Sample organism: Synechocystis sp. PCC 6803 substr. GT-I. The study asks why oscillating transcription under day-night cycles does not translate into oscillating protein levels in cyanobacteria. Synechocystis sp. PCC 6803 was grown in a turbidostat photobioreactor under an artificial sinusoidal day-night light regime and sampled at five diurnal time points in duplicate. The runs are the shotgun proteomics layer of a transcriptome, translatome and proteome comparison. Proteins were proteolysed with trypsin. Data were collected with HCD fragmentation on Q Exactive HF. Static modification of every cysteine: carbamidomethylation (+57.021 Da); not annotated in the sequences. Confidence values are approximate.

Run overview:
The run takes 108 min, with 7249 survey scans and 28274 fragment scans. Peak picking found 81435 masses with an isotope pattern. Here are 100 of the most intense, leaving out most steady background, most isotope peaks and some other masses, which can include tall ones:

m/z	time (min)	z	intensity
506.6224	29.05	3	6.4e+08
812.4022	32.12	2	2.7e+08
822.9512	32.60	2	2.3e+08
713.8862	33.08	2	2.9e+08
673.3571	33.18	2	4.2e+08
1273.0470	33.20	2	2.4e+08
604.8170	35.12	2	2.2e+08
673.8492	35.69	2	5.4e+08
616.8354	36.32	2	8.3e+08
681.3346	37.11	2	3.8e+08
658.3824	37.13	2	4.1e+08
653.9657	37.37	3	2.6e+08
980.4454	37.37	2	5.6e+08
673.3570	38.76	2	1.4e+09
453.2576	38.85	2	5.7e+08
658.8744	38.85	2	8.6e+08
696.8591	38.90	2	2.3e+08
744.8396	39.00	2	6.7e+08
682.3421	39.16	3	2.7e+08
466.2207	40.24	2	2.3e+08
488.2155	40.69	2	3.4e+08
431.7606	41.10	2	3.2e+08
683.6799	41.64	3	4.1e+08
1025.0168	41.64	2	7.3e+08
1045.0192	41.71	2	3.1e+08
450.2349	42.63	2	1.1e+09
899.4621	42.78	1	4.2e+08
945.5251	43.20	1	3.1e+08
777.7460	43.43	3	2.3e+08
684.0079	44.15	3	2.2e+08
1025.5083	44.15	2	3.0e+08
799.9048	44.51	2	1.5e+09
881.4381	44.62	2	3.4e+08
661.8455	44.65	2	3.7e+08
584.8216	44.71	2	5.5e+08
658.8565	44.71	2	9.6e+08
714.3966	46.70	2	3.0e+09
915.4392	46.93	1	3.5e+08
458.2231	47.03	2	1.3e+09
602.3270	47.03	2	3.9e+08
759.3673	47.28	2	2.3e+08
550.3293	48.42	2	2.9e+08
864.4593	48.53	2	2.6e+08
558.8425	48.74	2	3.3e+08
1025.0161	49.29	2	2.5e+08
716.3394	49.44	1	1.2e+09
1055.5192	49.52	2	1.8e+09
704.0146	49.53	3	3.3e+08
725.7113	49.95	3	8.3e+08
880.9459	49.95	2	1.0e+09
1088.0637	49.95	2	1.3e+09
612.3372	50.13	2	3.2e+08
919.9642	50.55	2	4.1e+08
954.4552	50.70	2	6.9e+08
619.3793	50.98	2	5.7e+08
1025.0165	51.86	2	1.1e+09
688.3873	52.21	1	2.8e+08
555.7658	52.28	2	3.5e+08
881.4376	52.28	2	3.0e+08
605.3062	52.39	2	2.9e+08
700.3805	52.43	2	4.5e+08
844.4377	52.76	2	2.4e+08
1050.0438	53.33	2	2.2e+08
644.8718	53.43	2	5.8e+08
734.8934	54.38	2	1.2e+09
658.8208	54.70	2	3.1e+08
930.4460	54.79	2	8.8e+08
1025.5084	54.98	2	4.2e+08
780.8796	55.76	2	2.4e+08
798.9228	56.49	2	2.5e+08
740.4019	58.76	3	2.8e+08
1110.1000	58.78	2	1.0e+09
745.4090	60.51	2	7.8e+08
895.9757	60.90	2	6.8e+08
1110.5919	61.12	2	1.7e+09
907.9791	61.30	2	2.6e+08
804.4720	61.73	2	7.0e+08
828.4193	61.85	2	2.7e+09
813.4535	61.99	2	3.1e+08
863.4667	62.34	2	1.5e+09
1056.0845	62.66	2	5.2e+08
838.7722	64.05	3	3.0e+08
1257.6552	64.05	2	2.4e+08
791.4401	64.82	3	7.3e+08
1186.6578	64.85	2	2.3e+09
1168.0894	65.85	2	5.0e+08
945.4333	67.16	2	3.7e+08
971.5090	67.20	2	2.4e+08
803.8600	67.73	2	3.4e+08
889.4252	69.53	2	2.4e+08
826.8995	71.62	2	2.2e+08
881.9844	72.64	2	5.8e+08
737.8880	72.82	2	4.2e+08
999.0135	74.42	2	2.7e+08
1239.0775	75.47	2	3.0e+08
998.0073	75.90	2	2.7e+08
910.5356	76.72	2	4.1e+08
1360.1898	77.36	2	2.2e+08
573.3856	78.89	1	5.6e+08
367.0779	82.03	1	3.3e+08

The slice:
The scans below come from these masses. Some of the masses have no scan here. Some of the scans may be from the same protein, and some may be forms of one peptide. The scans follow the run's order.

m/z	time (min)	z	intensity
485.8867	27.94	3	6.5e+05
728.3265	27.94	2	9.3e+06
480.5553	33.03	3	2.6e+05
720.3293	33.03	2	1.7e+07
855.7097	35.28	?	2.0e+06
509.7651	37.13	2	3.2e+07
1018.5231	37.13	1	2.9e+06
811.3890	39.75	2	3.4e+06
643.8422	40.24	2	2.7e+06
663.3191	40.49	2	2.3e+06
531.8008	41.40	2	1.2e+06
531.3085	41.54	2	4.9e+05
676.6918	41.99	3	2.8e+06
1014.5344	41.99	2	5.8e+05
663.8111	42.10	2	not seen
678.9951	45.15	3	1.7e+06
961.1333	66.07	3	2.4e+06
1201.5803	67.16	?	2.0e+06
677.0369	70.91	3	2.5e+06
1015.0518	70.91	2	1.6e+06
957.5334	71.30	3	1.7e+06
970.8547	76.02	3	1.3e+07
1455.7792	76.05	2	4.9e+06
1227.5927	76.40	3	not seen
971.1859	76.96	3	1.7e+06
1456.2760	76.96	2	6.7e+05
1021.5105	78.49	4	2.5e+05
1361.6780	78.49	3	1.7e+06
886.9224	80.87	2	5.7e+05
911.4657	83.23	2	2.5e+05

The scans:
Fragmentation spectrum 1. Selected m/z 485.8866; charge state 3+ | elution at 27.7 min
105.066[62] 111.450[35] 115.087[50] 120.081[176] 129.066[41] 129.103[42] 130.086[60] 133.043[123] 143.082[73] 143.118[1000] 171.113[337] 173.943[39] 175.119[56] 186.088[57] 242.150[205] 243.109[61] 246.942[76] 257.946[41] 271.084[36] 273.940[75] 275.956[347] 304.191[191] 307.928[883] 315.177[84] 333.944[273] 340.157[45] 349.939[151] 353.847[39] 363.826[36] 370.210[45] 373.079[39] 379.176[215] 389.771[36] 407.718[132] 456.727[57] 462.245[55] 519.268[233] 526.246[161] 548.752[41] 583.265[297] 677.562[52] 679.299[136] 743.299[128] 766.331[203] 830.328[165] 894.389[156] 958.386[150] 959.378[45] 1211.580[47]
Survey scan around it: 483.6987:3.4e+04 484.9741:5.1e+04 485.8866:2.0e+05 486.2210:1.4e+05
Explained peaks: {"y1 +R": 175.119, "y3 +GM(ox)": 379.176, "y4 +F": 526.246, "y5 +G": 583.265, "y6 +C": 743.299, "y7 +S": 830.328, "y9 +GA": 958.386, "b2 +GI": 171.113, "b3 +A": 242.150, "b5 +AG": 370.210, "y3-CH4SO": 315.177, "y4-CH4SO": 462.245, "y5-CH4SO": 519.268, "y6-CH4SO": 679.299, "y7-CH4SO": 766.331, "y9-CH4SO": 894.389, "a2": 143.118, "AA-CO internal": 115.087, "AG internal": 129.066, "AA internal": 143.082, "GQ internal": 186.088, "GQG internal": 243.109, "imm(F)": 120.081, "imm(C(cam))": 133.043}
Peptide: GIAAGQGASCGFGM(ox)R
Match probability: 99%

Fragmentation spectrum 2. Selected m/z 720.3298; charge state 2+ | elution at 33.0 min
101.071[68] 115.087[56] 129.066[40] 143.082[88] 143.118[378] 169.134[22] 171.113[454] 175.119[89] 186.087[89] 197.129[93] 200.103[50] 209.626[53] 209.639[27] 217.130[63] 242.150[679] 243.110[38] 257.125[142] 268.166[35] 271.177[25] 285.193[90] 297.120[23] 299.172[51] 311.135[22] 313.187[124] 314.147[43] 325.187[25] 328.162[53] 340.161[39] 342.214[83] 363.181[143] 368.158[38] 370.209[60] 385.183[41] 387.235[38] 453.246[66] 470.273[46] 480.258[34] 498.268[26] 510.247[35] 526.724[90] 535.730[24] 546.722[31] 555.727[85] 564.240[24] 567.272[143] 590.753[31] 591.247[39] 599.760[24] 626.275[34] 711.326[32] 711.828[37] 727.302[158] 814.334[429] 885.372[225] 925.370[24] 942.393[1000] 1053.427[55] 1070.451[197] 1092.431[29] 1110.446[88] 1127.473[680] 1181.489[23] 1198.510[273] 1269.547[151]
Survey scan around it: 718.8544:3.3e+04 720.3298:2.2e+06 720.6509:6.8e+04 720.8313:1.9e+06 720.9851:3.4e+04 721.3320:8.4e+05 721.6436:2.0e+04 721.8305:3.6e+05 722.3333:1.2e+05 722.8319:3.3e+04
Against scan 1, this peptide measures about 15.99 Da lighter. The peaks in common include that scan's b2, b3, b5 and y1. Moved by the same mass: that scan's y3 to 363.181, y4 to 510.247, y5 to 567.272, y6 to 727.302, y7 to 814.334.
Explained peaks: {"y1 +R": 175.119, "y3 +GM": 363.181, "y4 +F": 510.247, "y5 +G": 567.272, "y6 +C": 727.302, "y7 +S": 814.334, "y8 +A": 885.372, "y9 +G": 942.393, "y10 +Q": 1070.451, "y10^2+": 535.730, "y11 +G": 1127.473, "y11^2+": 564.240, "y12 +A": 1198.510, "y12^2+": 599.760, "y13 +A": 1269.547, "b2 +GI": 171.113, "b3 +A": 242.150, "b4 +A": 313.187, "b5 +G": 370.209, "b6 +Q": 498.268, "y9-NH3": 925.370, "y10-NH3": 1053.427, "y10-H2O^2+": 526.724, "y11-NH3": 1110.446, "y11-NH3^2+": 555.727, "y12-NH3": 1181.489, "y12-H2O^2+": 590.753, "y12-NH3^2+": 591.247, "y13-H2O^2+": 626.275, "b6-H2O": 480.258, "a2": 143.118, "a4": 285.193, "a5": 342.214, "a6": 470.273, "prec-H2O^2+": 711.326, "AA-CO internal": 115.087, "AG internal": 129.066, "AA internal": 143.082, "GQ internal": 186.087, "AAG internal": 200.103, "GQG internal": 243.110, "AGQ internal": 257.125, "AGQG internal": 314.147, "AAGQ internal": 328.162, "imm(Q)": 101.071, "prec-H2O^2+ isotope": 711.828}
Peptide: GIAAGQGASCGFGMR
Match probability: 99%

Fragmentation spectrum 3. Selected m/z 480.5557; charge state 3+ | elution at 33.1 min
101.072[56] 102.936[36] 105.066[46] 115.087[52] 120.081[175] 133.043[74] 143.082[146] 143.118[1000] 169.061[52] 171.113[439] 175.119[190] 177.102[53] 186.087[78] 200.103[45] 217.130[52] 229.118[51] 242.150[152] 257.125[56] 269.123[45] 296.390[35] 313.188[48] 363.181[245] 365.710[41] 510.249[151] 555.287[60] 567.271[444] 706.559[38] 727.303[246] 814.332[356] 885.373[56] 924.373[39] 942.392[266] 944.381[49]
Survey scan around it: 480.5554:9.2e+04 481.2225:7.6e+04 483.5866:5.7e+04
The same neutral mass as scan 2, in a different charge state and at about the same time. The peaks in common include that scan's y1, y3, y4, y5, y6, y7, y8 and y9.
Explained peaks: {"y1 +R": 175.119, "y3 +GM": 363.181, "y4 +F": 510.249, "y5 +G": 567.271, "y6 +C": 727.303, "y7 +S": 814.332, "y8 +A": 885.373, "y9 +G": 942.392, "b2 +GI": 171.113, "b3 +A": 242.150, "b4 +A": 313.188, "b7 +GQG": 555.287, "a2": 143.118, "AA-CO internal": 115.087, "AA internal": 143.082, "GQ internal": 186.087, "AAG internal": 200.103, "AGQ internal": 257.125, "imm(Q)": 101.072, "imm(F)": 120.081, "imm(C(cam))": 133.043}
Peptide: GIAAGQGASCGFGMR
Match probability: 99%

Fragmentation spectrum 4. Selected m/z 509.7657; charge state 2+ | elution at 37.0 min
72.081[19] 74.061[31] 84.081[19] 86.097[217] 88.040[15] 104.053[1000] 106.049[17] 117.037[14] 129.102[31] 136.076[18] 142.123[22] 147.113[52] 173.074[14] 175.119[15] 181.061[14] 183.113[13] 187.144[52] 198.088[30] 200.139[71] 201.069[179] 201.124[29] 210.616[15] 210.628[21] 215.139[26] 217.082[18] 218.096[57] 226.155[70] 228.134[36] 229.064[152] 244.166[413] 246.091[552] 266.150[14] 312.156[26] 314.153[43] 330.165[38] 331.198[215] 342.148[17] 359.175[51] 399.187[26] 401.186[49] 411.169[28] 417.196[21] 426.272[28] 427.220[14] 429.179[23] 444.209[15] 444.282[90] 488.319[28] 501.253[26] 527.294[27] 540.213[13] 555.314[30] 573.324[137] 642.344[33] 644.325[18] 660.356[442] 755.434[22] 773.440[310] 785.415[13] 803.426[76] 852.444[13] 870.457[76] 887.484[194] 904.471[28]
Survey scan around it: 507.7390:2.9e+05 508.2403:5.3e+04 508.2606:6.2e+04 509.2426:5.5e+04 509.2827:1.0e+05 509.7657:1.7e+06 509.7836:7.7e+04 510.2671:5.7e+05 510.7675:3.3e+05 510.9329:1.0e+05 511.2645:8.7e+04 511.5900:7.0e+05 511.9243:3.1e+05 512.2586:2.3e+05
Explained peaks: {"y1 +K": 147.113, "y2 +P": 244.166, "y3 +S": 331.198, "y4 +L": 444.282, "y5 +E": 573.324, "y6 +S": 660.356, "y7 +L": 773.440, "y8 +N": 887.484, "b2 +MN": 246.091, "b3 +L": 359.175, "y1-H2O": 129.102, "y2-H2O": 226.155, "y4-H2O": 426.272, "y5-H2O": 555.314, "y6-H2O": 642.344, "y7-H2O": 755.434, "y8-NH3": 870.457, "b2-NH3": 229.064, "b3-NH3": 342.148, "b4-NH3": 429.179, "a2": 218.096, "prec-NH3^2+": 501.253, "LS-H2O internal": 183.113, "NL-CO internal": 200.139, "LS internal": 201.124, "SE internal": 217.082, "NL internal": 228.134, "LSE-H2O internal": 312.156, "LSE internal": 330.165, "SELS internal": 417.196, "ELSP internal": 427.220, "NLSE internal": 444.209, "imm(K-NH3)": 84.081, "imm(L/I)": 86.097, "imm(M)": 104.053}
Peptide: MNLSELSPK
Match probability: 99%

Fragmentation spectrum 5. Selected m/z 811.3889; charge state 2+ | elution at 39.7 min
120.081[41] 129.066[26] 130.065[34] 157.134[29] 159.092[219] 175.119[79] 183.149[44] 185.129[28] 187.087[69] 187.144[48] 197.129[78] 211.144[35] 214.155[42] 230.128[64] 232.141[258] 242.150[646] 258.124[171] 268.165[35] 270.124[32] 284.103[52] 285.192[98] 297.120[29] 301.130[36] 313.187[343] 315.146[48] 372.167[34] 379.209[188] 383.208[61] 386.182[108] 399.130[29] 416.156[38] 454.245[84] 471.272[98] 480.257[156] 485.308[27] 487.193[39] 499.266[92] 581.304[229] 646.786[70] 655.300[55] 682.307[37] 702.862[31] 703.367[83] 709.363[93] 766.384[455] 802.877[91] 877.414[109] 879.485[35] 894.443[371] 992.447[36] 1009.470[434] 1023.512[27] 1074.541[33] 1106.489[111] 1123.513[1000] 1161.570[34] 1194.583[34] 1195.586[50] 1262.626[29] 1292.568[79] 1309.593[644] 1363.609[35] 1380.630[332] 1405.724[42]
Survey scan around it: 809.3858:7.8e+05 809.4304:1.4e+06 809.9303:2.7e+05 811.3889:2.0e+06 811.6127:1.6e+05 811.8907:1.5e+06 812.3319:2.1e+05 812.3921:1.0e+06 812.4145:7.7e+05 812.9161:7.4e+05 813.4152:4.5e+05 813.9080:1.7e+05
Explained peaks: {"y1 +R": 175.119, "y2 +G": 232.141, "y3 +F": 379.209, "y4 +T": 480.257, "y5 +T": 581.304, "y6 +Q": 709.363, "y7 +G": 766.384, "y8 +Q": 894.443, "y9 +D": 1009.470, "y10 +N": 1123.513, "y11 +W": 1309.593, "y11^2+": 655.300, "y12 +A": 1380.630, "b2 +GA": 129.066, "b3 +I": 242.150, "b4 +A": 313.187, "b5 +W": 499.266, "y8-NH3": 877.414, "y9-NH3": 992.447, "y10-NH3": 1106.489, "y11-NH3": 1292.568, "y11-NH3^2+": 646.786, "y12-NH3": 1363.609, "y12-NH3^2+": 682.307, "a3": 214.155, "a4": 285.192, "a5": 471.272, "prec-NH3^2+": 802.877, "AI-CO internal": 157.134, "AI internal": 185.129, "AW-CO internal": 230.128, "AW internal": 258.124, "WN internal": 301.130, "AWN internal": 372.167, "WND internal": 416.156, "AWND internal": 487.193, "imm(F)": 120.081, "imm(W)": 159.092}
Peptide: GAIAWNDQGQTTFGR
Match probability: 99%

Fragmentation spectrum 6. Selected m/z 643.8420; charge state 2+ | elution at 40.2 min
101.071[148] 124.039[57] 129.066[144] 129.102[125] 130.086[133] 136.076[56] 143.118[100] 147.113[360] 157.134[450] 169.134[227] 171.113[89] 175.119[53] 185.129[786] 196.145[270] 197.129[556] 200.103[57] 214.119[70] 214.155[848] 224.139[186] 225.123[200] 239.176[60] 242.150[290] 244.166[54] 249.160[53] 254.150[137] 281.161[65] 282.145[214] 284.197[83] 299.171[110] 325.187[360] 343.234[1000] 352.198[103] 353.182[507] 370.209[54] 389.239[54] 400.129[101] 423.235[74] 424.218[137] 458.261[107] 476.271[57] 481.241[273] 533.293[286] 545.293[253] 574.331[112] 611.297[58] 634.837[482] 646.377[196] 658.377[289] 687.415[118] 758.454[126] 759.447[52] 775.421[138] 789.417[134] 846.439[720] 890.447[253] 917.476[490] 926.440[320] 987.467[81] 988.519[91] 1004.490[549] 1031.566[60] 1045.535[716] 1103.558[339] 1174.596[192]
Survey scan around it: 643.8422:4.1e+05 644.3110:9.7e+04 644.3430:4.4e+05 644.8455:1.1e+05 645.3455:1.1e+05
Explained peaks: {"y1 +K": 147.113, "y3 +PV": 343.234, "y4 +D": 458.261, "y5 +S": 545.293, "y6 +L": 658.377, "y7 +M": 789.417, "y8 +G": 846.439, "y9 +A": 917.476, "y10 +A": 988.519, "y11 +G": 1045.535, "b2 +QL": 242.150, "b3 +G": 299.171, "b4 +A": 370.209, "y1-H2O": 129.102, "y1-NH3": 130.086, "b2-H2O": 224.139, "b2-NH3": 225.123, "b3-H2O": 281.161, "b3-NH3": 282.145, "b4-H2O": 352.198, "b4-NH3": 353.182, "b5-H2O": 423.235, "b5-NH3": 424.218, "b6-NH3": 481.241, "b7-H2O": 611.297, "b10-H2O": 926.440, "a1": 101.071, "a2": 214.155, "prec-H2O^2+": 634.837, "GA internal": 129.066, "LG-CO internal": 143.118, "PV-CO internal": 169.134, "LG internal": 171.113, "PV internal": 197.129, "GAA internal": 200.103}
Peptide: QLGAAGMLSDPVK
Match probability: 99%

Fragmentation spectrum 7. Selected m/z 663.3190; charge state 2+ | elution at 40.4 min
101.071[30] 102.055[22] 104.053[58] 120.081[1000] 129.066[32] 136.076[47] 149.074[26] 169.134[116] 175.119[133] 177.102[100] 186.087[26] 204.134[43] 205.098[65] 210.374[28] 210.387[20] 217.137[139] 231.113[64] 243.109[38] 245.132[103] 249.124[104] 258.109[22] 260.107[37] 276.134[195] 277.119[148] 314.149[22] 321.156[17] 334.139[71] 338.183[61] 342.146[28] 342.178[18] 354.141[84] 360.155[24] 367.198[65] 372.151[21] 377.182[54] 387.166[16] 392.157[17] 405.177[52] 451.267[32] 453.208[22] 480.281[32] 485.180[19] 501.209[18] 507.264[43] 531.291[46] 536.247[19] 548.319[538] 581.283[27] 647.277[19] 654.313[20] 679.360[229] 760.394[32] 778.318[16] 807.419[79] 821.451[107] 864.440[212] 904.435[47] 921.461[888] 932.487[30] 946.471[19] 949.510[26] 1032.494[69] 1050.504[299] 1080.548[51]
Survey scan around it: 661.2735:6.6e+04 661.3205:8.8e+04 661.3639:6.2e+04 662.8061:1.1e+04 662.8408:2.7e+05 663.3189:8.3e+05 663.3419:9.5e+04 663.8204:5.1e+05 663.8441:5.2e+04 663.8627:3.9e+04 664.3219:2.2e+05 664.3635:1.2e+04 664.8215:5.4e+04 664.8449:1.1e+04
Explained peaks: {"y1 +R": 175.119, "y2 +Y": 338.183, "y3 +L": 451.267, "y4 +P": 548.319, "y5 +M": 679.360, "y6 +Q": 807.419, "y7 +G": 864.440, "y8 +G": 921.461, "y9 +E": 1050.504, "b2 +AG": 129.066, "b3 +F": 276.134, "b4 +E": 405.177, "b7 +GGQ": 647.277, "b8 +M": 778.318, "y2-NH3": 321.156, "y4-NH3": 531.291, "y8-NH3": 904.435, "y9-H2O": 1032.494, "b4-H2O": 387.166, "b6-H2O": 501.209, "a2": 101.071, "a4": 377.182, "prec-H2O^2+": 654.313, "GF-CO internal": 177.102, "GQ internal": 186.087, "GF internal": 205.098, "GGQ internal": 243.109, "FE-CO internal": 249.124, "QM internal": 260.107, "FE internal": 277.119, "GFE internal": 334.139, "EGGQ internal": 372.151, "imm(E)": 102.055, "imm(M)": 104.053, "imm(F)": 120.081, "imm(Y)": 136.076}
Peptide: AGFEGGQMPLYR
Match probability: 99%

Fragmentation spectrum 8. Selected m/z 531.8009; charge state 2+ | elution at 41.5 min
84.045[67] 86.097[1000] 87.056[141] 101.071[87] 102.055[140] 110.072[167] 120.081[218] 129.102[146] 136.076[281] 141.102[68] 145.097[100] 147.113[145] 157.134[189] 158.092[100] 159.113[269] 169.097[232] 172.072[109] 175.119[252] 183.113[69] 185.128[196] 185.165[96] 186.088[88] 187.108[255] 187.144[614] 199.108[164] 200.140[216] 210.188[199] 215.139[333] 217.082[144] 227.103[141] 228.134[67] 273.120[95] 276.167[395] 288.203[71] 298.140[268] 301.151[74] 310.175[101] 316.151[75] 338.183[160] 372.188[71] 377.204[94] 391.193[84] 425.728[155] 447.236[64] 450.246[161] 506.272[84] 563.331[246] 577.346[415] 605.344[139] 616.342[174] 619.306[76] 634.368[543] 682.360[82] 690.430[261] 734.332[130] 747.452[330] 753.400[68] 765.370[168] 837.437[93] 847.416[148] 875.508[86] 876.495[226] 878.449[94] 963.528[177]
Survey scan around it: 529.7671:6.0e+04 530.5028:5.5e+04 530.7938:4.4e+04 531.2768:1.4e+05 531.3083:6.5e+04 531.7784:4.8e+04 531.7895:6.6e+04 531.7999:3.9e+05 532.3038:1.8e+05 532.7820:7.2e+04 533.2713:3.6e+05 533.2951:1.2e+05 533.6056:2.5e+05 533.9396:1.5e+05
Explained peaks: {"y1 +R": 175.119, "y3 +QF": 450.246, "y4 +I": 563.331, "y5 +A": 634.368, "y6 +I": 747.452, "y7 +E": 876.495, "y8 +S": 963.528, "b2 +VS": 187.108, "b3 +E": 316.151, "y1-NH3": 158.092, "b2-H2O": 169.097, "b3-H2O": 298.140, "a2": 159.113, "imm(E-H2O)": 84.045, "imm(L/I)": 86.097, "imm(Q)": 101.071, "imm(E)": 102.055, "imm(F)": 120.081}
Peptide: VSEIAIQFR
Match probability: 99%
Probable co-eluting peptide: VSNAIGVFVR, charge 2, m/z 531.31; its peaks: b3 301.151, b4 372.188, y5 577.346, y6 690.430, y8 875.508

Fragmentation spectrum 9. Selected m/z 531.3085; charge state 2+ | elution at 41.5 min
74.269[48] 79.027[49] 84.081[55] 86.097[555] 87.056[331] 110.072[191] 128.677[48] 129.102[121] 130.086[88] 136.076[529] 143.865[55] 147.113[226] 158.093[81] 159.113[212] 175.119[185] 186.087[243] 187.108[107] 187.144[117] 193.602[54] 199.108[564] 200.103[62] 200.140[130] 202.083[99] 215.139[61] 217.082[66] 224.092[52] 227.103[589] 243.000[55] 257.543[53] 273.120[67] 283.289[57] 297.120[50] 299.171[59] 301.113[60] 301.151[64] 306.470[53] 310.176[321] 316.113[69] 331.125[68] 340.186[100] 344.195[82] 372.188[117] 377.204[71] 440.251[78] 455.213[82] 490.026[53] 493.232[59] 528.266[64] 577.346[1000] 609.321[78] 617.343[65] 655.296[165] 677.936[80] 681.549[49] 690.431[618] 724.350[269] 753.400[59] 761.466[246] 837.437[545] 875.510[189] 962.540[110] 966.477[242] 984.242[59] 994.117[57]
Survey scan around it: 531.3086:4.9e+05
Explained peaks: {"y1 +R": 175.119, "y5": 577.346, "y6 +I": 690.431, "y7 +A": 761.466, "y8 +N": 875.510, "y9 +S": 962.540, "b2 +VS": 187.108, "b3 +N": 301.151, "b4 +A": 372.188, "y1-NH3": 158.093, "a2": 159.113, "a4": 344.195, "SNA internal": 273.120, "NAI internal": 299.171, "imm(L/I)": 86.097, "imm(N)": 87.056}
Peptide: VSNAIGVFVR
Match probability: 99%

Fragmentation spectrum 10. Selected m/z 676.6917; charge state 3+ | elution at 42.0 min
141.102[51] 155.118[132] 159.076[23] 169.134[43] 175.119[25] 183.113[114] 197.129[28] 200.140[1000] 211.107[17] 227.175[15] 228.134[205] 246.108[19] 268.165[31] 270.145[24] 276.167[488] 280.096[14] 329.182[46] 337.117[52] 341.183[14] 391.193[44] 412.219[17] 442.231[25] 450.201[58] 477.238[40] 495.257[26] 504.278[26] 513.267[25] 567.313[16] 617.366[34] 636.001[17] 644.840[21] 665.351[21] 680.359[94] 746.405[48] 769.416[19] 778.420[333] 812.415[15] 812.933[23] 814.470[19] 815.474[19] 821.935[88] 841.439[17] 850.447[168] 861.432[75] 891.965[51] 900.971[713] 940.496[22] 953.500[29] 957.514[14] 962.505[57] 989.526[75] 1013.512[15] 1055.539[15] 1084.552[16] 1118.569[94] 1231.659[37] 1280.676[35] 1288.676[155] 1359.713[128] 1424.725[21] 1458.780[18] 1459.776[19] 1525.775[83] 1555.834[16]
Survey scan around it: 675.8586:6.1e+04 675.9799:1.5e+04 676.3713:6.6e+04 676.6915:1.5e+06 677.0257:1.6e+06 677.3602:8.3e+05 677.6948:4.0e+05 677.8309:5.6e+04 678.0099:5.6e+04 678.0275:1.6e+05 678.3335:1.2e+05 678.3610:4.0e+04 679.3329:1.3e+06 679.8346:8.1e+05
Explained peaks: {"y1 +R": 175.119, "y2 +T": 276.167, "y3 +D": 391.193, "y4 +I": 504.278, "y5 +L": 617.366, "y6 +E": 746.405, "y7 +D": 861.432, "y8 +K": 989.526, "y9 +E": 1118.569, "y10 +L": 1231.659, "y11 +G": 1288.676, "y11^2+": 644.840, "y12 +A": 1359.713, "y12^2+": 680.359, "y13 +V": 1458.780, "y14 +P": 1555.834, "y14^2+": 778.420, "y15^2+ +S": 821.935, "y16^2+ +G": 850.447, "y17^2+ +T": 900.971, "y18^2+ +I": 957.514, "b2 +NI": 228.134, "b3 +T": 329.182, "y14-H2O^2+": 769.416, "y15-H2O^2+": 812.933, "y16-H2O^2+": 841.439, "y17-H2O^2+": 891.965, "b2-NH3": 211.107, "a2": 200.140, "TG internal": 159.076, "PV-CO internal": 169.134, "PV internal": 197.129, "LI internal": 227.175, "TGS internal": 246.108, "PVA internal": 268.165, "GSPV internal": 341.183, "PVAGLE internal": 567.313, "y13 isotope": 1459.776}
Peptide: NITGSPVAGLEKDELIDTR
Match probability: 99%

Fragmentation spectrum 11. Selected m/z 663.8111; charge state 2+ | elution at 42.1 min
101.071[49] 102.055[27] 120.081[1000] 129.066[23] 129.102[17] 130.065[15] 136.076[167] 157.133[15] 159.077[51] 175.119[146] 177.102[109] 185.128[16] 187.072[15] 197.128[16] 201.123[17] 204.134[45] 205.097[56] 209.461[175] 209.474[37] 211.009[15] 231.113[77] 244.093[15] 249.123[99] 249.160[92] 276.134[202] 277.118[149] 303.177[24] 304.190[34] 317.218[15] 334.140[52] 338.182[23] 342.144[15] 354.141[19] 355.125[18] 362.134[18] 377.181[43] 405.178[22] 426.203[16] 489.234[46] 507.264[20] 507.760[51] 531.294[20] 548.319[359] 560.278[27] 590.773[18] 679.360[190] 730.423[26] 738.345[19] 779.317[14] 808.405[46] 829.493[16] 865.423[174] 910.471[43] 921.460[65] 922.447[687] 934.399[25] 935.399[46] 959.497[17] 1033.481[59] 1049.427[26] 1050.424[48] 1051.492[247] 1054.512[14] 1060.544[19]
Relative to scan 7, this peptide measures about 0.98 Da heavier. The peaks in common include that scan's b2, b3, b4, y1, y2, y4 and y5. Shifted by that mass: scan 7's y6 to 808.405, y7 to 865.423, y8 to 922.447, y9 to 1051.492.
Explained peaks: {"y1 +R": 175.119, "y2 +Y": 338.182, "y4 +PL": 548.319, "y5 +M": 679.360, "y6 +Q(deam)": 808.405, "y7 +G": 865.423, "y8 +G": 922.447, "y9 +E": 1051.492, "b2 +AG": 129.066, "b3 +F": 276.134, "b4 +E": 405.178, "y4-NH3": 531.294, "y9-H2O": 1033.481, "y10-H2O^2+": 590.773, "a2": 101.071, "a4": 377.181, "EG-CO internal": 159.077, "GF-CO internal": 177.102, "EG internal": 187.072, "GF internal": 205.097, "EGG internal": 244.093, "FE-CO internal": 249.123, "FE internal": 277.118, "GFE internal": 334.140, "imm(E)": 102.055, "imm(F)": 120.081, "imm(Y)": 136.076}
Peptide: AGFEGGQ(deam)MPLYR
Match probability: 99%

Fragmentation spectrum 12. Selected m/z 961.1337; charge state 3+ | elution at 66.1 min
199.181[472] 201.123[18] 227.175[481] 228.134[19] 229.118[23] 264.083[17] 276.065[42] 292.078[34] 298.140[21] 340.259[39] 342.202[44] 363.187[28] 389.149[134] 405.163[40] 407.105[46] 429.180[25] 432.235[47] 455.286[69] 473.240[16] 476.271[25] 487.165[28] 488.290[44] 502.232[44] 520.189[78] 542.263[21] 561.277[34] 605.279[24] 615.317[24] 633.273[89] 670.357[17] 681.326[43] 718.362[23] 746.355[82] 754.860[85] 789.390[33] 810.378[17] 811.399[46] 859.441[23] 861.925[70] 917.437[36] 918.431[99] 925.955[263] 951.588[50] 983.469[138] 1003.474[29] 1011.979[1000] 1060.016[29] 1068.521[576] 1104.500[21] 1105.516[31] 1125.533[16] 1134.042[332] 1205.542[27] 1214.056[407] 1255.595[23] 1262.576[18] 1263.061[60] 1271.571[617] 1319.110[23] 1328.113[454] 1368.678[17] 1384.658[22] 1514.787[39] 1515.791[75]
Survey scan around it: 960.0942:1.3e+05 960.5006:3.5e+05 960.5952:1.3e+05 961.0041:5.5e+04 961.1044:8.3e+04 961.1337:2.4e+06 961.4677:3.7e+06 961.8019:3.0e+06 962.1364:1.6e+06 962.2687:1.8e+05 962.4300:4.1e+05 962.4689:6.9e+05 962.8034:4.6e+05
Explained peaks: {"y3 +AWR": 432.235, "y4 +E": 561.277, "y6 +VE": 789.390, "y7 +E": 918.431, "y9 +AD": 1104.500, "y11^2+ +TR": 681.326, "y12^2+ +F": 754.860, "y13^2+ +L": 811.399, "y14^2+ +T": 861.925, "y15^2+ +Q": 925.955, "y16^2+ +D": 983.469, "y17^2+ +G": 1011.979, "y18^2+ +L": 1068.521, "y19^2+ +M": 1134.042, "y20^2+ +C": 1214.056, "y21^2+ +D": 1271.571, "y22^2+ +L": 1328.113, "y23^2+ +L": 1384.658, "b2 +LL": 227.175, "b3 +L": 340.259, "b4 +D": 455.286, "b5 +C": 615.317, "b6 +M": 746.355, "b7 +L": 859.441, "y15-NH3^2+": 917.437, "y17-NH3^2+": 1003.474, "y18-NH3^2+": 1060.016, "y19-NH3^2+": 1125.533, "y20-NH3^2+": 1205.542, "y21-NH3^2+": 1263.061, "y22-H2O^2+": 1319.110, "a2": 199.181, "a6": 718.362, "LD-CO internal": 201.123, "LD internal": 229.118, "CM-CO internal": 264.083, "DC internal": 276.065, "CM internal": 292.078, "LLD internal": 342.202, "LDC internal": 389.149, "CML internal": 405.163, "DCM internal": 407.105, "LLDC internal": 502.232, "LDCM internal": 520.189}
Peptide: LLLDCMLGDQTLFTRADEVEEAWR
Match probability: 99%

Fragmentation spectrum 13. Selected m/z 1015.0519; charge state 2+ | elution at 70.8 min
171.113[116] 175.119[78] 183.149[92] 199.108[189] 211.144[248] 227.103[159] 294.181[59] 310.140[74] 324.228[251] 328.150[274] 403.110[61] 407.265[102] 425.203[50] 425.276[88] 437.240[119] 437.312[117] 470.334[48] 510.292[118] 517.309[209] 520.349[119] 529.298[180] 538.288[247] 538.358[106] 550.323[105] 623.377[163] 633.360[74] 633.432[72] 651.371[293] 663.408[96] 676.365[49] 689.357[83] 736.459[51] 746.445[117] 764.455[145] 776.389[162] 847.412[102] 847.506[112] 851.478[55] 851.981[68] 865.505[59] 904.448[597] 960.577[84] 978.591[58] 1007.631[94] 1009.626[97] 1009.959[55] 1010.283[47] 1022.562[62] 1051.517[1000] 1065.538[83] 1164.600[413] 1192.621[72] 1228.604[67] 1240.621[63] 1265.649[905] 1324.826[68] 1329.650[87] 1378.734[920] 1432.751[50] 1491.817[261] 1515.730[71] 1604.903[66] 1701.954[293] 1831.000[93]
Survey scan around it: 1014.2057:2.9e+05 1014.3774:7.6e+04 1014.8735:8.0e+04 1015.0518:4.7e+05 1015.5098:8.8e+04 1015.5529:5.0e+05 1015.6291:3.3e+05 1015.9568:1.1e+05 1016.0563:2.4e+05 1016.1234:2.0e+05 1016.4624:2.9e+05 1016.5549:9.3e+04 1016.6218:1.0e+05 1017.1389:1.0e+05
Explained peaks: {"y1 +R": 175.119, "y4 +LTQ": 517.309, "y6 +GD": 689.357, "y7 +S": 776.389, "y9 +GA": 904.448, "y10 +F": 1051.517, "y11 +I": 1164.600, "y12 +T": 1265.649, "y13 +L": 1378.734, "y14 +I": 1491.817, "y15 +L": 1604.903, "y16 +P": 1701.954, "y16^2+": 851.478, "y17 +E": 1831.000, "b2 +TP": 199.108, "b3 +E": 328.150, "b4 +P": 425.203, "b5 +L": 538.288, "b6 +I": 651.371, "b7 +L": 764.455, "b8 +T": 865.505, "b9 +I": 978.591, "b3-H2O": 310.140, "b6-H2O": 633.360, "b7-H2O": 746.445, "b9-H2O": 960.577, "a2": 171.113, "a5": 510.292, "a6": 623.377, "a7": 736.459, "PL-CO internal": 183.149, "PL internal": 211.144, "PE internal": 227.103, "PLI internal": 324.228, "PEPL internal": 437.240, "PLIL internal": 437.312, "PLILT internal": 538.358, "PEPLI internal": 550.323, "PEPLIL internal": 663.408, "y16^2+ isotope": 851.981}
Peptide: TPEPLILTIFGASGDLTQR
Match probability: 99%

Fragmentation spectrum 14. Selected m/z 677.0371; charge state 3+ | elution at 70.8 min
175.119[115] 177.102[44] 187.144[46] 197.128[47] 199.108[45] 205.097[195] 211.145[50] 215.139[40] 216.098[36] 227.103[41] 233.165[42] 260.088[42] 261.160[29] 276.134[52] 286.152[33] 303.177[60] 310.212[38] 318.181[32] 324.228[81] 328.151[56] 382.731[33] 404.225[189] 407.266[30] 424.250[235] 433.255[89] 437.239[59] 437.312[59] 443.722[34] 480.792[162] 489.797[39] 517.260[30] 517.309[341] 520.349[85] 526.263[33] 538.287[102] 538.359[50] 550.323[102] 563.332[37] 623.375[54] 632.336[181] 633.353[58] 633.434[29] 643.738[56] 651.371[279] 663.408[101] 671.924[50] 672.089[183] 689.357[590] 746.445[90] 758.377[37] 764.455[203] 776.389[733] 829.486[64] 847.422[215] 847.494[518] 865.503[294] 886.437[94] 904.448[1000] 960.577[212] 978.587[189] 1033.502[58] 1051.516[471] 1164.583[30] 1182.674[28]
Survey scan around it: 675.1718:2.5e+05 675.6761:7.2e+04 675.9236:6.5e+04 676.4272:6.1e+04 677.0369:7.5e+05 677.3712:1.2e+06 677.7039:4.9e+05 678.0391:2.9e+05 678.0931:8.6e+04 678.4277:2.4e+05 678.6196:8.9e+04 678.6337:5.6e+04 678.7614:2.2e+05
The same neutral mass as scan 13, at another charge and at about the same time. The peaks in common include that scan's b8, b9, y1, y4, y6, y7, y9 and y10.
Explained peaks: {"y1 +R": 175.119, "y2 +Q": 303.177, "y3 +T": 404.225, "y4 +L": 517.309, "y5 +D": 632.336, "y6 +G": 689.357, "y7 +S": 776.389, "y8 +A": 847.422, "y9 +G": 904.448, "y10 +F": 1051.516, "y10^2+": 526.263, "b2 +TP": 199.108, "b3 +E": 328.151, "b5 +PL": 538.287, "b6 +I": 651.371, "b7 +L": 764.455, "b8 +T": 865.503, "b9 +I": 978.587, "b11 +FG": 1182.674, "y2-NH3": 286.152, "y7-H2O": 758.377, "y9-H2O": 886.437, "y9-H2O^2+": 443.722, "y10-H2O": 1033.502, "y10-H2O^2+": 517.260, "b7-H2O": 746.445, "b8-H2O": 847.494, "b9-H2O": 960.577, "a6": 623.375, "FG-CO internal": 177.102, "LT-CO internal": 187.144, "LT-H2O internal": 197.128, "FG internal": 205.097, "PL internal": 211.145, "LT internal": 215.139, "GAS internal": 216.098, "PE internal": 227.103, "IF-CO internal": 233.165, "SGD internal": 260.088, "IF internal": 261.160, "FGA internal": 276.134, "IFG internal": 318.181, "PLI internal": 324.228, "PEPL internal": 437.239, "PLIL internal": 437.312, "PLILT internal": 538.359, "PEPLI internal": 550.323, "PEPLIL internal": 663.408}
Peptide: TPEPLILTIFGASGDLTQR
Match probability: 99%

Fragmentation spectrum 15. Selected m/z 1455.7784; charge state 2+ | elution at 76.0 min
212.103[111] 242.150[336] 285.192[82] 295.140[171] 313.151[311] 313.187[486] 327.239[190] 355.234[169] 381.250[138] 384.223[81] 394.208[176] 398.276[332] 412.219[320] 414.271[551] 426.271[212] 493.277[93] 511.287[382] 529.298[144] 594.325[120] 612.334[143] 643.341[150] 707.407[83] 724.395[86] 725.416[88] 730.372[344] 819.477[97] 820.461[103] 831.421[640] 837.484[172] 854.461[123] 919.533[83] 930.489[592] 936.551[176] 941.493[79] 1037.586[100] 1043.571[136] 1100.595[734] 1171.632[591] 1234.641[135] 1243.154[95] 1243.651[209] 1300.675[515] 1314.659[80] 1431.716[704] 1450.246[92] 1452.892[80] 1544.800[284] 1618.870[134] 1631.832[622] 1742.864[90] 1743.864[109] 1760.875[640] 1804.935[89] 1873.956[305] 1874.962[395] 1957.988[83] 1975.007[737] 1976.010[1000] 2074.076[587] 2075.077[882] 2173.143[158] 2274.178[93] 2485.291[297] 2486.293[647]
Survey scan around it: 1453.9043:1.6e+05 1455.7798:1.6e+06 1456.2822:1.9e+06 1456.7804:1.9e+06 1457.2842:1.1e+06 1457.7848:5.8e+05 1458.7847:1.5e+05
Explained peaks: {"y4": 414.271, "y5 +D": 529.298, "y6 +N": 643.341, "y7 +S": 730.372, "y8 +T": 831.421, "y9 +V": 930.489, "y10 +I": 1043.571, "y11 +G": 1100.595, "y12 +A": 1171.632, "y13 +E": 1300.675, "y14 +M": 1431.716, "y15 +L": 1544.800, "y16 +S": 1631.832, "y17 +E": 1760.875, "y18 +L": 1873.956, "y19 +T": 1975.007, "y20 +V": 2074.076, "y21 +V": 2173.143, "y22 +T": 2274.178, "y24 +PN": 2485.291, "y24^2+": 1243.154, "b3 +LAG": 242.150, "b4 +L": 355.234, "b5 +A": 426.271, "b9": 837.484, "b10 +V": 936.551, "y5-H2O": 511.287, "y17-H2O": 1742.864, "y19-NH3": 1957.988, "y24-NH3^2+": 1234.641, "b9-H2O": 819.477, "b9-NH3": 820.461, "b10-NH3": 919.533, "a4": 327.239, "a5": 398.276, "PN internal": 212.103, "PNT-H2O internal": 295.140, "PNT internal": 313.151, "AGLA internal": 313.187, "PNTV internal": 412.219, "PNTVVT internal": 612.334, "y24^2+ isotope": 1243.651, "y17-H2O isotope": 1743.864, "y18 isotope": 1874.962, "y19 isotope": 1976.010, "y20 isotope": 2075.077, "y24 isotope": 2486.293}
Peptide: LAGLAPNTVVTLESLMEAGIVTSNDGPLK
Match probability: 99%

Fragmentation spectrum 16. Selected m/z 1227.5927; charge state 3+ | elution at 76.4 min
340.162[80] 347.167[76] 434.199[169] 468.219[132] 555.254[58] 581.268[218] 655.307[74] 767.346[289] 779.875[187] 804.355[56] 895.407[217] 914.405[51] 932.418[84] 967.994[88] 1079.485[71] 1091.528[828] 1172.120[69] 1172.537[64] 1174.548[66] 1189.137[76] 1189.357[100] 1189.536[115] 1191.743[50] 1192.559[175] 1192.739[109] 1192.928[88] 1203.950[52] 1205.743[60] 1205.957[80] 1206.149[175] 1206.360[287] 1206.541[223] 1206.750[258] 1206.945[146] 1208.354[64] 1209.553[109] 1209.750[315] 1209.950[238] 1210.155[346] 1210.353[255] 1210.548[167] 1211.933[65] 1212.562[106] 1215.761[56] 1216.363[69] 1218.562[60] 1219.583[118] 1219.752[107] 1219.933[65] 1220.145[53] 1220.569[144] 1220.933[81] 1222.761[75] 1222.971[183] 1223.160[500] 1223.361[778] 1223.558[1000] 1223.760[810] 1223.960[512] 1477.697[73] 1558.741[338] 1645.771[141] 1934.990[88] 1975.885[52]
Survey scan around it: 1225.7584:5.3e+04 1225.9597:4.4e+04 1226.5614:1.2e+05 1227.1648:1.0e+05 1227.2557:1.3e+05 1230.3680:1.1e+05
Explained peaks: {"y3 +GDR": 347.167, "y4 +S": 434.199, "y5 +F": 581.268, "y6 +W": 767.346, "y7 +Q": 895.407, "y9 +PV": 1091.528, "y10 +Q": 1219.583, "y13 +PNQ": 1558.741, "y13^2+": 779.875, "y14 +S": 1645.771, "y17 +DNT": 1975.885, "b9": 804.355, "b10 +Q": 932.418, "b11 +F": 1079.485, "b12 +L": 1192.559, "b15 +GLD": 1477.697, "b8-H2O": 655.307, "b10-H2O": 914.405, "b12-H2O": 1174.548, "PNQ internal": 340.162, "PNQQ internal": 468.219}
Peptide: TGLGDTGAMQFLGLDLLDNTSPNQQPVQWFSGDR as its M+2 isotope
Match probability: 90%

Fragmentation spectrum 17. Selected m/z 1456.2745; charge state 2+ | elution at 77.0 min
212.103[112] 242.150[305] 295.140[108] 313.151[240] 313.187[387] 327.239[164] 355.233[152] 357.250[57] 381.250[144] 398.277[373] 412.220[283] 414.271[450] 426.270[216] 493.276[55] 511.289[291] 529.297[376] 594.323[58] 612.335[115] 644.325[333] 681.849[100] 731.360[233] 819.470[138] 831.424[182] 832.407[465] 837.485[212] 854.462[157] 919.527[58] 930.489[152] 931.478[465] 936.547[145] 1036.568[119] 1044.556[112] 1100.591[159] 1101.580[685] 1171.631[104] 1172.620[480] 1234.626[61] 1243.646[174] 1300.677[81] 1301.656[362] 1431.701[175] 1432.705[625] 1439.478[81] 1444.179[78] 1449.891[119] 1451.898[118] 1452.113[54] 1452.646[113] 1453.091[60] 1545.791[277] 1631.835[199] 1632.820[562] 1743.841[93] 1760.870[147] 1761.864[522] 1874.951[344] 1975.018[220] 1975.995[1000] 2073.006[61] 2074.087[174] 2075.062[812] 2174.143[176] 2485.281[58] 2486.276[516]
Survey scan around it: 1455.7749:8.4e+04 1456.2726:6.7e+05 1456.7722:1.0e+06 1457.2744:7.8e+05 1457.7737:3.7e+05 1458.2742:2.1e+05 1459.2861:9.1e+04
Relative to scan 15, this peptide measures about 0.99 Da heavier. Recurring here: that scan's b3, b4, b5, b9, b10, y4 and y5. Moved by the same mass: that scan's y6 to 644.325, y7 to 731.360, y8 to 832.407, y9 to 931.478, y10 to 1044.556.
Explained peaks: {"y3 +PLK": 357.250, "y4 +G": 414.271, "y5 +D": 529.297, "y6 +N(deam)": 644.325, "y7 +S": 731.360, "y8 +T": 832.407, "y9 +V": 931.478, "y10 +I": 1044.556, "y11 +G": 1101.580, "y12 +A": 1172.620, "y13 +E": 1301.656, "y14 +M": 1432.705, "y15 +L": 1545.791, "y16 +S": 1632.820, "y17 +E": 1761.864, "y18 +L": 1874.951, "y19 +T": 1975.995, "y20 +V": 2075.062, "y21 +V": 2174.143, "y24 +PNT": 2486.276, "y24^2+": 1243.646, "b3 +LAG": 242.150, "b4 +L": 355.233, "b5 +A": 426.270, "b9": 837.485, "b10 +V": 936.547, "y5-H2O": 511.289, "y17-H2O": 1743.841, "y24-H2O^2+": 1234.626, "b9-H2O": 819.470, "b10-NH3": 919.527, "a4": 327.239, "a5": 398.277, "PN internal": 212.103, "PNT-H2O internal": 295.140, "PNT internal": 313.151, "AGLA internal": 313.187, "PNTV internal": 412.220, "PNTVVT internal": 612.335}
Peptide: LAGLAPNTVVTLESLMEAGIVTSN(deam)DGPLK
Match probability: 99%

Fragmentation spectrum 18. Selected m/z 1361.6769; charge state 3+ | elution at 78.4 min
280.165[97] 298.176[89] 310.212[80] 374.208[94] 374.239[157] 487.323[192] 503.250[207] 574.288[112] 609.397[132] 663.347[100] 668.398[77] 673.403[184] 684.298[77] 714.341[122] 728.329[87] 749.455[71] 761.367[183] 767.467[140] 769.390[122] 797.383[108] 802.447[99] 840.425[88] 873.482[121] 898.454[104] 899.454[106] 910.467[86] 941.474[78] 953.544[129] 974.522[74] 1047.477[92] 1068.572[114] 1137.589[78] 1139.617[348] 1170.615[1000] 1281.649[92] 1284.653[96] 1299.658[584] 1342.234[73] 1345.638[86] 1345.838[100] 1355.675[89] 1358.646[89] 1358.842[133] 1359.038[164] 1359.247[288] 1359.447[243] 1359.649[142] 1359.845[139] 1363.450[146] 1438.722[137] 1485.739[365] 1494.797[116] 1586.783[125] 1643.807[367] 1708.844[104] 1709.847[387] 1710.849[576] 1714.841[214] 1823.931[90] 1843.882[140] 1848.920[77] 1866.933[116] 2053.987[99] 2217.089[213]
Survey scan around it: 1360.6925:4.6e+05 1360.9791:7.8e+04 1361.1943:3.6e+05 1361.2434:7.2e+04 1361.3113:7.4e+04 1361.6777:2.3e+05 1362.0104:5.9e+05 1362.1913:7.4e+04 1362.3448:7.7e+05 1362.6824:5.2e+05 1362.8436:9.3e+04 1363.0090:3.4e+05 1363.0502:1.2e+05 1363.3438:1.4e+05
Explained peaks: {"y3 +INK": 374.239, "y4 +L": 487.323, "y5 +W": 673.403, "y6 +E": 802.447, "y7 +A": 873.482, "y10 +PAE": 1170.615, "y11 +E": 1299.658, "y12 +W": 1485.739, "y13 +T": 1586.783, "y14 +G": 1643.807, "y15 +A": 1714.841, "y16 +E": 1843.882, "y19 +PLY": 2217.089, "b6": 609.397, "b8 +SA": 767.467, "b9 +W": 953.544, "b10 +D": 1068.572, "b11 +A": 1139.617, "b14 +PSD": 1438.722, "b18": 1866.933, "y11-H2O": 1281.649, "b8-H2O": 749.455, "b18-H2O": 1848.920, "prec-H2O^3+": 1355.675, "VTP-H2O internal": 280.165, "VTP internal": 298.176, "PVL internal": 310.212, "PLY internal": 374.208, "PLYE internal": 503.250, "PLYEA internal": 574.288, "PAEAEW internal": 684.298}
Peptide: VVTPVLSAWDAPSDPLSMPLYEAGTWEPAEAEWLINK
Match probability: 99%
Probable co-eluting peptide: AILAGELDDLPEQAFYLVGDIEEAK, charge 2, m/z 1360.19; its peaks: b7 668.398, y7 761.367, b9 898.454, y15 1708.844

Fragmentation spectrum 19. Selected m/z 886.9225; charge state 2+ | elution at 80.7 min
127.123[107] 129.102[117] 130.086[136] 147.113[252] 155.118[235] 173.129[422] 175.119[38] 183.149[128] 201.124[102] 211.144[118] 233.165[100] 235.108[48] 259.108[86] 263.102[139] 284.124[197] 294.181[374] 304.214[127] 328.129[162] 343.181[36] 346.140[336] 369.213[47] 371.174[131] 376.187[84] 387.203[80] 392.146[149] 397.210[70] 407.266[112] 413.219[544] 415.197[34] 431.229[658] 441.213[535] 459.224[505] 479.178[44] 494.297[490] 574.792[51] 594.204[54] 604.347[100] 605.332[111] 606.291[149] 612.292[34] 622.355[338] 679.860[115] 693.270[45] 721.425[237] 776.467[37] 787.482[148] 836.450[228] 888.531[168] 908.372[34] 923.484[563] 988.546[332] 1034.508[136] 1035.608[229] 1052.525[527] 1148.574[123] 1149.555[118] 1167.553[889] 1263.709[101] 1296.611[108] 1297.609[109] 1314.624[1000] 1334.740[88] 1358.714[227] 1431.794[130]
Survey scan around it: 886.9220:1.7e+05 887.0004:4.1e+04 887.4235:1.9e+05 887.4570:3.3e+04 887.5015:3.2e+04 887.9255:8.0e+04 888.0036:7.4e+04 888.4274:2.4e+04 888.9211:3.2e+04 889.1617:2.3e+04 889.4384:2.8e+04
Explained peaks: {"y1 +K": 147.113, "y2 +F": 294.181, "y3 +L": 407.266, "y4 +S": 494.297, "y5 +Q": 622.355, "y6 +V": 721.425, "y7 +D": 836.450, "y8 +S": 923.484, "y9 +E": 1052.525, "y10 +D": 1167.553, "y11 +F": 1314.624, "b2 +(pyro)-QF": 259.108, "b3 +S": 346.140, "b4 +I": 459.224, "b5 +F": 606.291, "y1-H2O": 129.102, "y1-NH3": 130.086, "y5-H2O": 604.347, "y5-NH3": 605.332, "y9-H2O": 1034.508, "y11-H2O": 1296.611, "b3-H2O": 328.129, "b4-H2O": 441.213, "a4": 431.229, "SI-CO internal": 173.129, "SI internal": 201.124, "FS internal": 235.108, "FD internal": 263.102, "IFD internal": 376.187, "FDE internal": 392.146, "FDES internal": 479.178, "y11-H2O isotope": 1297.609}
Peptide: (pyro)-QFSIFDESDVQSLFK
Match probability: 99%

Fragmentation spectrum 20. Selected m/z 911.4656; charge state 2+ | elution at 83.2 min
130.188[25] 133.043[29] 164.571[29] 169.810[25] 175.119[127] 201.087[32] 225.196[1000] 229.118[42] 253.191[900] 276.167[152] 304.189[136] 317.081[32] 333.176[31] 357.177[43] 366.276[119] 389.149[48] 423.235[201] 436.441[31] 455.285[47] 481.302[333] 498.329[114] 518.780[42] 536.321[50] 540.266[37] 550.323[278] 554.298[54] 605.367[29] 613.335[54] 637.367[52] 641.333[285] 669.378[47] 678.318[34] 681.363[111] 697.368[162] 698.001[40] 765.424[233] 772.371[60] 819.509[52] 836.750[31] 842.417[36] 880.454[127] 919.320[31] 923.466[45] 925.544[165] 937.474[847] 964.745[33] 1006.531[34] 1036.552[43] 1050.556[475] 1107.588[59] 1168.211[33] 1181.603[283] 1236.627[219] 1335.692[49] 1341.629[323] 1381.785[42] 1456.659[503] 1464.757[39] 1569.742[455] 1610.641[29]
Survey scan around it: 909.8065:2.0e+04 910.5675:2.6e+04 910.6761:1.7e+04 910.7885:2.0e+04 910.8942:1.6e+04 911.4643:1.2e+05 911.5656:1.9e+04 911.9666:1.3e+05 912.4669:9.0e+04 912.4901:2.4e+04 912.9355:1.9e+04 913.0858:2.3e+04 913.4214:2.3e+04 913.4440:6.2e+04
Explained peaks: {"y1 +R": 175.119, "y2 +T": 276.167, "y3 +F": 423.235, "y4 +L": 536.321, "y5 +T": 637.367, "y6 +Q": 765.424, "y7 +D": 880.454, "y8 +G": 937.474, "y9 +L": 1050.556, "y10 +M": 1181.603, "y11 +C": 1341.629, "y12 +D": 1456.659, "y13 +L": 1569.742, "b2 +(+26)-LL": 253.191, "b3 +L": 366.276, "b4 +D": 481.302, "b5 +C": 641.333, "b6 +M": 772.371, "a2": 225.196, "a5": 613.335, "LD internal": 229.118, "LDC internal": 389.149, "imm(C(cam))": 133.043}
Peptide: (+26)-LLLDCMLGDQTLFTR
Match probability: 85%

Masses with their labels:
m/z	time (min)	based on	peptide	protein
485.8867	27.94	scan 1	GIAAGQGASCGFGM(ox)R	rplO
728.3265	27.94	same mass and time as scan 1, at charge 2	GIAAGQGASCGFGM(ox)R	rplO
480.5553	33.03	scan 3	GIAAGQGASCGFGMR	rplO
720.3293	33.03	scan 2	GIAAGQGASCGFGMR	rplO
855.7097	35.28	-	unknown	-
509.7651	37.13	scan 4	MNLSELSPK	rplO
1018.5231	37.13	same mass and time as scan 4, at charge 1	MNLSELSPK	rplO
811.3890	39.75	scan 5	GAIAWNDQGQTTFGR	Slr0280 protein (P74396)
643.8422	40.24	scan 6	QLGAAGMLSDPVK	zwf
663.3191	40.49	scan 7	AGFEGGQMPLYR	rplO
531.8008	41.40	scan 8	VSEIAIQFR	zwf
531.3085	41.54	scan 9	VSNAIGVFVR	Slr0280 protein (P74396)
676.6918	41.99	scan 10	NITGSPVAGLEKDELIDTR	nirA
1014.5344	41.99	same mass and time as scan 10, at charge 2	NITGSPVAGLEKDELIDTR	nirA
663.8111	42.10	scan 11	AGFEGGQ(deam)MPLYR	rplO
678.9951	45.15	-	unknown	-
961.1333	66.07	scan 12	LLLDCMLGDQTLFTRADEVEEAWR	zwf
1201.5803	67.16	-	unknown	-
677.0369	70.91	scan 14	TPEPLILTIFGASGDLTQR	zwf
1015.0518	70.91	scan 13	TPEPLILTIFGASGDLTQR	zwf
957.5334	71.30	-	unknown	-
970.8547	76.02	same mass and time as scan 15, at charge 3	LAGLAPNTVVTLESLMEAGIVTSNDGPLK	rplO
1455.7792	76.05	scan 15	LAGLAPNTVVTLESLMEAGIVTSNDGPLK	rplO
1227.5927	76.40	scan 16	TGLGDTGAMQFLGLDLLDNTSPNQQPVQWFSGDR as its M+2 isotope	Slr0280 protein (P74396)
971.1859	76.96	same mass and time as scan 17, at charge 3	LAGLAPNTVVTLESLMEAGIVTSN(deam)DGPLK	rplO
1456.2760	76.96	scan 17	LAGLAPNTVVTLESLMEAGIVTSN(deam)DGPLK	rplO
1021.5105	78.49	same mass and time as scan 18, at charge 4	VVTPVLSAWDAPSDPLSMPLYEAGTWEPAEAEWLINK	zwf
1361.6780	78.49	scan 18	VVTPVLSAWDAPSDPLSMPLYEAGTWEPAEAEWLINK	zwf
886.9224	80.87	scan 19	(pyro)-QFSIFDESDVQSLFK	uvrD
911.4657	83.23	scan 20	(+26)-LLLDCMLGDQTLFTR	zwf

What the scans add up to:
- Scans 1, 2, 3, 4, 7, 11, 15 and 17: 4 peptides of Large ribosomal subunit protein uL15 (rplO, P73303). These scans cover residues 1-9, 22-36, 48-59 and 83-111 of its 147 residues.
- Scans 5, 9 and 16: 3 peptides of Slr0280 protein (slr0280, P74396). These scans cover residues 78-111, 369-383 and 601-610 of its 610 residues.
- Scans 6, 8, 12, 13, 14, 18 and 20: 6 peptides of Glucose-6-phosphate 1-dehydrogenase (zwf, P73411). These scans cover residues 18-36, 148-160, 365-373 and 441-501 of its 509 residues.